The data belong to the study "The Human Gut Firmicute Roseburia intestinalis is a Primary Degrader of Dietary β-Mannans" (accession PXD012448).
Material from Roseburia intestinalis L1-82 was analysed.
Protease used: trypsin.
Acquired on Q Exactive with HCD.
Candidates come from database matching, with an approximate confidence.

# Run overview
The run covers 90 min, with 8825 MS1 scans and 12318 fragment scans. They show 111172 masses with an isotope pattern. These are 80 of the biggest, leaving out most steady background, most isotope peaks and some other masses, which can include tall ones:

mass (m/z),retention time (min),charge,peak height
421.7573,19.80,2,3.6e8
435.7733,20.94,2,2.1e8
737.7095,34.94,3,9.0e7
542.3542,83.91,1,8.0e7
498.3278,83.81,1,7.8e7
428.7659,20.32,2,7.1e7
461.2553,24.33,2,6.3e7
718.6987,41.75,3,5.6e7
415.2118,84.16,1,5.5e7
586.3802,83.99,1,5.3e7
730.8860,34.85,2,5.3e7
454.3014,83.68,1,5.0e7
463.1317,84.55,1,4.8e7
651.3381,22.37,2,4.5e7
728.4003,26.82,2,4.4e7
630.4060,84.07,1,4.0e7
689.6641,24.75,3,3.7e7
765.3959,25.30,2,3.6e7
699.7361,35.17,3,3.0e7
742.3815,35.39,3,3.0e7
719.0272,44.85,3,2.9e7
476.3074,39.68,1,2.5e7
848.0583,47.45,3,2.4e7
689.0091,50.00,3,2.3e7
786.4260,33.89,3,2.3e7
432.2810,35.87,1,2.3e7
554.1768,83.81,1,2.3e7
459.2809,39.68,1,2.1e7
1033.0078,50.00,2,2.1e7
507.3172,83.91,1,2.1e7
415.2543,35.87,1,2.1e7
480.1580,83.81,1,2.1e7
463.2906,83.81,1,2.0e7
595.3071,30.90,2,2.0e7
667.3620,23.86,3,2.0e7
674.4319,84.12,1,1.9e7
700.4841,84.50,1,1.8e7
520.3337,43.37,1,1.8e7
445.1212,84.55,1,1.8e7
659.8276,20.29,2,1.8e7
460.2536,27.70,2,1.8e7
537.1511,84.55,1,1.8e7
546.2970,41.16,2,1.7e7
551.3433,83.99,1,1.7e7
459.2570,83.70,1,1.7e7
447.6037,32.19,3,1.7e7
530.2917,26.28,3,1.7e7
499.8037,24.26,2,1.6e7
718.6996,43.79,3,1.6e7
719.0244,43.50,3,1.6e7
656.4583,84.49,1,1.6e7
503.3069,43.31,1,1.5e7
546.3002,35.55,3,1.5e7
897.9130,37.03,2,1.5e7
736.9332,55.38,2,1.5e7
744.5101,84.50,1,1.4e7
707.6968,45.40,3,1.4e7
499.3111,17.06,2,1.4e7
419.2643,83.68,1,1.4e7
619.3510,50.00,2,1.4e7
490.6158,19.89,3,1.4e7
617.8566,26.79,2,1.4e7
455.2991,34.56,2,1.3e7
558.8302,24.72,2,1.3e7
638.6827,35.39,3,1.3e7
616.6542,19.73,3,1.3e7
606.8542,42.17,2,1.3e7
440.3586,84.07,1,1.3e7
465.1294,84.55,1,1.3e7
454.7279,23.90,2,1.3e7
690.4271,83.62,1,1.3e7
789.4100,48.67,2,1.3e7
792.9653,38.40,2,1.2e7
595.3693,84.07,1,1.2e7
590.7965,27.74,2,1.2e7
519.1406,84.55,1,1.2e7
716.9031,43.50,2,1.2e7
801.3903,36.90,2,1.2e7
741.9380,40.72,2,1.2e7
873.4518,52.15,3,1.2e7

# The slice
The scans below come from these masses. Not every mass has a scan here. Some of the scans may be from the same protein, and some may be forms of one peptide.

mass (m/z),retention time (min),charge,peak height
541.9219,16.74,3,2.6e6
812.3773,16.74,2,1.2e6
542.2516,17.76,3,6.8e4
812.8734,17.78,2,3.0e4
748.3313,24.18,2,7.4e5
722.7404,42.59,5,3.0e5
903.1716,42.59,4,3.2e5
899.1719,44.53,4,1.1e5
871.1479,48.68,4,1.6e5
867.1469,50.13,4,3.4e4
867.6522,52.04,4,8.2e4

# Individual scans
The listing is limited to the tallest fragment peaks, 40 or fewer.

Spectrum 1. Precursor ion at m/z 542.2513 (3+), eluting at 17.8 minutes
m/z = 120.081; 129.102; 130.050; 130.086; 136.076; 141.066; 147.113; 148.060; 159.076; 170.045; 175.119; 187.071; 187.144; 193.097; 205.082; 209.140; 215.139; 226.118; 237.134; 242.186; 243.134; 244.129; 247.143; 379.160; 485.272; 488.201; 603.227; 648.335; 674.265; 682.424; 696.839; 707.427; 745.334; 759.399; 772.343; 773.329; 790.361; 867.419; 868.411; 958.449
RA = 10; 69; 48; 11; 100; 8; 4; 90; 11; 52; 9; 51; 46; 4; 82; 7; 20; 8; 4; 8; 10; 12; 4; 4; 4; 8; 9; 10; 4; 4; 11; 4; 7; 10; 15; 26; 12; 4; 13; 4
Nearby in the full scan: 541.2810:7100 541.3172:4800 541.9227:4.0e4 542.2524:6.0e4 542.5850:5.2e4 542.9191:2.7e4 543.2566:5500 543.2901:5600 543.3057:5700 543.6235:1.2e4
Putative IDs:
- KDEN(deam)DAVKIEGGYGE	0.95
Fragment matches:
immonium Y 136.08
y1 148.06
y2 205.08
y2-H2O 187.07
y1-H2O 130.05
b7 773.33
internal IE-CO 215.14
b2 244.13
internal IE 243.13
b5 603.23
b4 488.20
internal KI 242.19
b2-H2O 226.12
a7 745.33
b6 674.27

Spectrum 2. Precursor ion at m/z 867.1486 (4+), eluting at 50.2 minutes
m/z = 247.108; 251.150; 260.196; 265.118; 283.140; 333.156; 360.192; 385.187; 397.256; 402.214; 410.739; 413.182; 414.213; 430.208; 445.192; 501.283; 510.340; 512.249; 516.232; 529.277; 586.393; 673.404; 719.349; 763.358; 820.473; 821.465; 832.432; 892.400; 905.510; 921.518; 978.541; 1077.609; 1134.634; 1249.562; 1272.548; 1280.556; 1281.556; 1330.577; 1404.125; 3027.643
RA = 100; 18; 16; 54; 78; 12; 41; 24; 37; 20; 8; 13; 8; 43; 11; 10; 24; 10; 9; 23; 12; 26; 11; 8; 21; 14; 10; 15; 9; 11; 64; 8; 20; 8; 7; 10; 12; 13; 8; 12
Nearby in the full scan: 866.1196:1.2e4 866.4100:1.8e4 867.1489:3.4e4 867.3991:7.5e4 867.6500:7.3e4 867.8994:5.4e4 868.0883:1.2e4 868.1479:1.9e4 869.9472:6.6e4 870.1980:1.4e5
Putative IDs:
- YTIPNAFVMEYEEHM(ox)DDETGVGTFYLHIK	0.45
- YTIPNAFVM(ox)EYEEHMDDETGVGTFYLHIK	0.45
Fragment matches, assuming the first:
b2-H2O 247.11
internal PNA 283.14
y8 978.54
b2 265.12
internal PNAF 430.21
b3-H2O 360.19
y3 397.26
y5 673.40
y4 510.34
internal PNAFV 529.28
y6 820.47
y10 1134.63
internal LH 251.15
y2 260.20
internal NAF 333.16
y7 921.52
y21++ 1280.56
y6++ 410.74
internal YLH 414.21
y9 1077.61

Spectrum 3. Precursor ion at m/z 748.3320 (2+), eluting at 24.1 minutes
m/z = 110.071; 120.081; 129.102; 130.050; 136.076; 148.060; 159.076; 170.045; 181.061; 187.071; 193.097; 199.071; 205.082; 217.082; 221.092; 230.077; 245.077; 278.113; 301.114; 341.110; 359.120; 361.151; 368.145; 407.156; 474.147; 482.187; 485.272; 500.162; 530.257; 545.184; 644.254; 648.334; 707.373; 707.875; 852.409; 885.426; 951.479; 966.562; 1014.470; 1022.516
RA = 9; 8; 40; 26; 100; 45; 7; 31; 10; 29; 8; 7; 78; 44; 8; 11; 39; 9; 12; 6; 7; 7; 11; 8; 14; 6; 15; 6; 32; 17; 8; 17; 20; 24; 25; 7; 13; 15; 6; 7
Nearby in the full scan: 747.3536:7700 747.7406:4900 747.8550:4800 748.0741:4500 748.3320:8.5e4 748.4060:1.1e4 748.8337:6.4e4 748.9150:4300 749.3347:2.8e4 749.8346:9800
Relative to scan 1, the neutral mass is about 129.08 Da lighter. The peaks in common include scan 1's y1 and y2. Moved by the same mass: that scan's b4 to 359.12 (b3 here), b5 to 474.15 (b4 here), b6 to 545.18 (b5 here), b7 to 644.25 (b6 here).
Putative IDs:
- DENDAVKIEGGYGE	0.99
Fragment matches:
immonium Y 136.08
y2 205.08
y1 148.06
a2 217.08
b2 245.08
y2-H2O 187.07
y1-H2O 130.05
y8 852.41
b5 545.18
b4 474.15
y9 951.48
internal NDA 301.11
internal ND 230.08
y3 368.15
internal GGY 278.11
internal GY 221.09
internal GY-CO 193.10
b6 644.25
y4-H2O 407.16
b3 359.12
b8 885.43
y10 1022.52
b3-H2O 341.11
y5 482.19
b9 1014.47

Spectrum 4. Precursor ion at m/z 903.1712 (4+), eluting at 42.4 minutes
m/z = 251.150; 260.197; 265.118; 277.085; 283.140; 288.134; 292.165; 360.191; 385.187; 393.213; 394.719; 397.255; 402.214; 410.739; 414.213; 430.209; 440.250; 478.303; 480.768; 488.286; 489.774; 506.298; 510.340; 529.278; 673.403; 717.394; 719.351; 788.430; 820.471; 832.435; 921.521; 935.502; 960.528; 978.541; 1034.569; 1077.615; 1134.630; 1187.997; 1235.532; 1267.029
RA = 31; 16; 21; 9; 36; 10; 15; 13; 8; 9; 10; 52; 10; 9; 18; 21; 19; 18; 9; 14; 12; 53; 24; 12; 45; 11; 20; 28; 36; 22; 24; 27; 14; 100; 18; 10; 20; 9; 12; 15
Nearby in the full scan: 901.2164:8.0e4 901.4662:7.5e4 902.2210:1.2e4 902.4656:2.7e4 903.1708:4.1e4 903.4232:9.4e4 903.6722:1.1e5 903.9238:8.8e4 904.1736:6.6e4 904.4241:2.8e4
Putative IDs:
- KYTIPNAFVM(ox)EYEEHM(ox)DDETGVGTFYLHIK	0.99
Fragment matches:
y8 978.54
b4 506.30
y3 397.26
y5 673.40
y6 820.47
internal PNA 283.14
internal LH 251.15
b7 788.43
b8 935.50
y7 921.52
y4 510.34
internal PNAF 430.21
internal YT 265.12
y10 1134.63
internal YLH 414.21
b9 1034.57
a4 478.30
y2 260.20
b21++ 1267.03
b2 292.17
b4-H2O 488.29
y8-H2O 960.53
y8++ 489.77
internal PNAFV 529.28
b6 717.39
b7++ 394.72
y9 1077.62
y6++ 410.74
y8-H2O++ 480.77
internal M(ox)E 277.09
b19++ 1188.00
b3 393.21

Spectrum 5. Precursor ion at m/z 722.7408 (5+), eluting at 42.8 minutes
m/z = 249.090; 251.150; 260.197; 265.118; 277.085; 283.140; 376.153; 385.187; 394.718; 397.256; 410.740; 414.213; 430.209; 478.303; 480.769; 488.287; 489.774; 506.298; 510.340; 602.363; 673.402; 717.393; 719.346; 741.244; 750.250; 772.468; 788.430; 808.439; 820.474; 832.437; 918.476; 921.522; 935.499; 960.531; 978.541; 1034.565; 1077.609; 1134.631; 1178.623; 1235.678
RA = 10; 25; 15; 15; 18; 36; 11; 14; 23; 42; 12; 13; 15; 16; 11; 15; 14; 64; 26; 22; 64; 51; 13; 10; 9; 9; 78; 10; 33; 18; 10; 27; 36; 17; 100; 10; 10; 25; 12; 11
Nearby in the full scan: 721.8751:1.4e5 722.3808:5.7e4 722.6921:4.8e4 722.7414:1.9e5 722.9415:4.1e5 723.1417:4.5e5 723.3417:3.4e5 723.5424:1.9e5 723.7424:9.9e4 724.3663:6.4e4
The same neutral mass as scan 4, at another charge and at about the same time. The peaks in common include that scan's y5, y6, y6++, y7, y8, y8++, y9 and y10.
Putative IDs:
- KYTIPNAFVM(ox)EYEEHM(ox)DDETGVGTFYLHIK	0.99
Fragment matches:
y8 978.54
b7 788.43
b4 506.30
y5 673.40
b6 717.39
y3 397.26
b8 935.50
internal PNA 283.14
y6 820.47
y7 921.52
y4 510.34
y10 1134.63
internal LH 251.15
b7++ 394.72
internal M(ox)E 277.09
y8-H2O 960.53
a4 478.30
internal PNAF 430.21
y2 260.20
b4-H2O 488.29
internal YT 265.12
y8++ 489.77
internal YLH 414.21
y6++ 410.74
y11 1235.68
y8-H2O++ 480.77
internal VM(ox)E 376.15
b8-NH3 918.48
y9 1077.61
internal M(ox)E-CO 249.09
b9 1034.57

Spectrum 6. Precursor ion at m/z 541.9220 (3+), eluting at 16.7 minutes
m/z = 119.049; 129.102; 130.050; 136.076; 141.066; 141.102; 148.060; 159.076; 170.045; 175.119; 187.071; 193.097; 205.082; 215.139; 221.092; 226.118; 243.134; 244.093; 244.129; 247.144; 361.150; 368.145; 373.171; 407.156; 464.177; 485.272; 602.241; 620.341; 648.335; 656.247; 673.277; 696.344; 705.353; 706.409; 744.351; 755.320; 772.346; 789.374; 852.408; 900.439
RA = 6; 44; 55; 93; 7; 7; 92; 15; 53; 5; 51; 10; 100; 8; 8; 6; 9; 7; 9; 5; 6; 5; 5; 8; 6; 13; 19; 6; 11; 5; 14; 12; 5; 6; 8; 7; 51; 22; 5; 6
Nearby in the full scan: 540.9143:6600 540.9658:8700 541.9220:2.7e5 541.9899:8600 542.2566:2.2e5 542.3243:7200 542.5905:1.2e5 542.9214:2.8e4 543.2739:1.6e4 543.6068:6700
Against scan 1, the neutral mass is about 0.99 Da lighter. Shared peaks include scan 1's b2, y1 and y2. Shifted by that mass: that scan's b5 to 602.24, b6 to 673.28, b7 to 772.35.
Putative IDs:
- KDENDAVKIEGGYGE	0.99
Fragment matches:
y2 205.08
immonium Y 136.08
y1 148.06
y1-H2O 130.05
y2-H2O 187.07
b7 772.35
b5 602.24
b6 673.28
internal GY-CO 193.10
b2 244.13
internal IE 243.13
a7 744.35
internal IE-CO 215.14
internal GY 221.09
y4-H2O 407.16
internal EN 244.09
b7-NH3 755.32
b8 900.44
b2-H2O 226.12
y5-H2O 464.18
b6-NH3 656.25
y8 852.41
b3 373.17
y3 368.15

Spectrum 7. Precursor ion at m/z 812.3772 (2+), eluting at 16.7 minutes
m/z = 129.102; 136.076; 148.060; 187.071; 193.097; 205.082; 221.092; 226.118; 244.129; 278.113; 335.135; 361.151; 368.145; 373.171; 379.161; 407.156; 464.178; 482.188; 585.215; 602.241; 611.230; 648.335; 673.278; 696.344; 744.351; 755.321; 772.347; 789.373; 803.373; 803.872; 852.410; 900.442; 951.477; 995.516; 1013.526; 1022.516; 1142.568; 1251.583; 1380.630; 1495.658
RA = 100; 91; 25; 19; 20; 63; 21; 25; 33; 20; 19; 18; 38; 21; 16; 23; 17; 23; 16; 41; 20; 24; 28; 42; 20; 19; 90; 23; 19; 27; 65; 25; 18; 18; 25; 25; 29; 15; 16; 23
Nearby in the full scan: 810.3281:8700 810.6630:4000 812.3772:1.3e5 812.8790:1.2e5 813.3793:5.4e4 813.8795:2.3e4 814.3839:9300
Same neutral mass as scan 6, in a different charge state and at about the same time. The peaks in common include that scan's b5, b6, b7, b8, y1, y2, y3 and y8.
Putative IDs:
- KDENDAVKIEGGYGE	0.99
Fragment matches:
immonium Y 136.08
b7 772.35
y8 852.41
y2 205.08
b5 602.24
y3 368.15
b2 244.13
b10 1142.57
b6 673.28
prec-NH3++ 803.87
b2-H2O 226.12
y1 148.06
b9 1013.53
y10 1022.52
b8 900.44
y5 482.19
y14 1495.66
y4-H2O 407.16
b3 373.17
internal GY 221.09
y6 611.23
internal GGY 278.11
a7 744.35
internal GY-CO 193.10
y2-H2O 187.07
prec-H2O++ 803.37
b7-NH3 755.32
internal GGYG 335.14
y9 951.48
b9-H2O 995.52
y5-H2O 464.18
y13 1380.63
b5-NH3 585.22
y12 1251.58

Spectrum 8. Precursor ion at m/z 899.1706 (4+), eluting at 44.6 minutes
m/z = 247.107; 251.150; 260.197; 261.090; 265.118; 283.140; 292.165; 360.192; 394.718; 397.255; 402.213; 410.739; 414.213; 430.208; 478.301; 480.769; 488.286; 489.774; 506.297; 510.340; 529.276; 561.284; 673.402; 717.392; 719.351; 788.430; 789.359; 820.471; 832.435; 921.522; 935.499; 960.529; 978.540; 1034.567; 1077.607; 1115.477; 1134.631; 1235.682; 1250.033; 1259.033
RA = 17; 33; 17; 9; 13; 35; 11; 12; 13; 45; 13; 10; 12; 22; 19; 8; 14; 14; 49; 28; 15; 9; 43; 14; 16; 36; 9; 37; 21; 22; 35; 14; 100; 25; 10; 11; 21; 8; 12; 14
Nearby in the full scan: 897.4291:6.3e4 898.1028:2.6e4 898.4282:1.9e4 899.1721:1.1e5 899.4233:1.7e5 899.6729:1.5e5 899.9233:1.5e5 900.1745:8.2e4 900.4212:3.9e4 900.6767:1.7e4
Relative to scan 4, this peptide measures about 16.00 Da lighter. The peaks in common include that scan's y5, y6, y6++, y7, y8, y8++, y9 and y10. Moved by the same mass, divided by the ion's charge: that scan's b21++ to 1259.03.
Putative IDs:
- KYTIPNAFVM(ox)EYEEHMDDETGVGTFYLHIK	0.55
- KYTIPNAFVMEYEEHM(ox)DDETGVGTFYLHIK	0.45
Fragment matches, assuming the first:
y8 978.54
b4 506.30
y3 397.26
y5 673.40
y6 820.47
b7 788.43
internal PNA 283.14
b8 935.50
internal LH 251.15
y4 510.34
b9 1034.57
y7 921.52
internal PNAF 430.21
y10 1134.63
a4 478.30
y2 260.20
internal YT-H2O 247.11
internal PNAFV 529.28
b4-H2O 488.29
y8++ 489.77
y8-H2O 960.53
b6 717.39
b21++ 1259.03
b7++ 394.72
internal YT 265.12
internal YLH 414.21
b21-H2O++ 1250.03
b2 292.17
b18++ 1115.48
y9 1077.61
y6++ 410.74
internal FYLH 561.28
y11 1235.68
y8-H2O++ 480.77

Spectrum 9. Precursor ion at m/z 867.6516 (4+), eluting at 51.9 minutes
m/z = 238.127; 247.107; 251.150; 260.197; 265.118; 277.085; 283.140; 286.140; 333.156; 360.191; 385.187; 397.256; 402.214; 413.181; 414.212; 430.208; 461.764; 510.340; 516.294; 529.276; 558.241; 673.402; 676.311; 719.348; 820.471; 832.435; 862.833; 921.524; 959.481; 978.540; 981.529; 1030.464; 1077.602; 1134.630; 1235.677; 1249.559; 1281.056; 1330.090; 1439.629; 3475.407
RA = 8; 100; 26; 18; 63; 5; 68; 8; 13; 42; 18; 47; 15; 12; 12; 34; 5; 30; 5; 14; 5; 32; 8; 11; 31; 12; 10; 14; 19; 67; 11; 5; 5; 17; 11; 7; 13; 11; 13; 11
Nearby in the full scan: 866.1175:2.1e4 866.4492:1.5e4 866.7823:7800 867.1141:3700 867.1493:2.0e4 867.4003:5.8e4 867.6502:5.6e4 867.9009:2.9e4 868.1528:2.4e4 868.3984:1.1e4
Putative IDs:
- YTIPNAFVM(ox)EYEEHMDDETGVGTFYLHIK picked at isotope +2	0.45
- YTIPNAFVMEYEEHM(ox)DDETGVGTFYLHIK picked at isotope +2	0.45
Fragment matches, assuming the first:
b2-H2O 247.11
internal PNA 283.14
y8 978.54
b2 265.12
y3 397.26
b3-H2O 360.19
internal PNAF 430.21
y5 673.40
y6 820.47
y4 510.34
internal LH 251.15
y2 260.20
y10 1134.63
internal PNAFV 529.28
y7 921.52
internal NAF 333.16
internal YLH 414.21
y22++ 1330.09
y11 1235.68
internal PNAFVM(ox) 676.31
internal M(ox)E 277.09
y9 1077.60

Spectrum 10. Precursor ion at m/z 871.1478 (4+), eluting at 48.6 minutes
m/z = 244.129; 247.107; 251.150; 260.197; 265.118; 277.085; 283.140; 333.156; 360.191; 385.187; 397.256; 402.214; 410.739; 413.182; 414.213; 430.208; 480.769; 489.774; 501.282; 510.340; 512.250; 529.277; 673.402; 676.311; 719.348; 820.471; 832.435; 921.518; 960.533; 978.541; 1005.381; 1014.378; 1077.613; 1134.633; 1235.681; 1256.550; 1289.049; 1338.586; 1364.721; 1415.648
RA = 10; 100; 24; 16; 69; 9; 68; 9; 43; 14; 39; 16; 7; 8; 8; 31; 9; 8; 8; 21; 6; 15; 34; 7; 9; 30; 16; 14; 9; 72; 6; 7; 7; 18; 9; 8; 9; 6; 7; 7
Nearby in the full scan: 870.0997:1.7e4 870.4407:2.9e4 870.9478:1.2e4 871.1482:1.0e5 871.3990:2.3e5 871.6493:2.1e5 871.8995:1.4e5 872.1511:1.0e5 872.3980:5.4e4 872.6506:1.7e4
Relative to scan 4, the neutral mass is about 128.09 Da lighter. Shared peaks include that scan's y5, y6, y6++, y7, y8, y8++, y9 and y10. Shifted by that mass: that scan's b3 to 265.12 (b2 here).
Putative IDs:
- YTIPNAFVM(ox)EYEEHM(ox)DDETGVGTFYLHIK	0.90
Fragment matches:
b2-H2O 247.11
y8 978.54
b2 265.12
internal PNA 283.14
b3-H2O 360.19
y3 397.26
y5 673.40
internal PNAF 430.21
y6 820.47
internal LH 251.15
y4 510.34
y10 1134.63
y2 260.20
internal PNAFV 529.28
y7 921.52
y11 1235.68
internal M(ox)E 277.09
internal NAF 333.16
y8-H2O++ 480.77
y8-H2O 960.53
y8++ 489.77
internal YLH 414.21
y9 1077.61
internal PNAFVM(ox) 676.31
y12 1364.72
y6++ 410.74

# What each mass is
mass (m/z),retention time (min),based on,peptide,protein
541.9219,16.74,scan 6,KDENDAVKIEGGYGE,Membrane-associated protease 1 (C7GEF0)
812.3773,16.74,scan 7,KDENDAVKIEGGYGE,Membrane-associated protease 1 (C7GEF0)
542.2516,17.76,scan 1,KDEN(deam)DAVKIEGGYGE,Membrane-associated protease 1 (C7GEF0)
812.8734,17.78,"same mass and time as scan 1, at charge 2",KDEN(deam)DAVKIEGGYGE,Membrane-associated protease 1 (C7GEF0)
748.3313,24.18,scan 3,DENDAVKIEGGYGE,Membrane-associated protease 1 (C7GEF0)
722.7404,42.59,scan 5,KYTIPNAFVM(ox)EYEEHM(ox)DDETGVGTFYLHIK,Membrane-associated protease 1 (C7GEF0)
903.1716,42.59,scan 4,KYTIPNAFVM(ox)EYEEHM(ox)DDETGVGTFYLHIK,Membrane-associated protease 1 (C7GEF0)
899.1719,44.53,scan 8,KYTIPNAFVM(ox)EYEEHMDDETGVGTFYLHIK (site uncertain),Membrane-associated protease 1 (C7GEF0)
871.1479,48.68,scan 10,YTIPNAFVM(ox)EYEEHM(ox)DDETGVGTFYLHIK,Membrane-associated protease 1 (C7GEF0)
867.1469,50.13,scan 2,YTIPNAFVMEYEEHM(ox)DDETGVGTFYLHIK (site uncertain),Membrane-associated protease 1 (C7GEF0)
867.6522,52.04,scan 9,YTIPNAFVM(ox)EYEEHMDDETGVGTFYLHIK picked at isotope +2 (site uncertain),Membrane-associated protease 1 (C7GEF0)

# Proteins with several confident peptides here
- Scans 1, 2, 3, 4, 5, 6, 7, 8, 9 and 10: 4 peptides of Membrane-associated protease 1 (RIL182_02786, C7GEF0). These scans cover residues 96-125 and 128-142 of its 142 residues.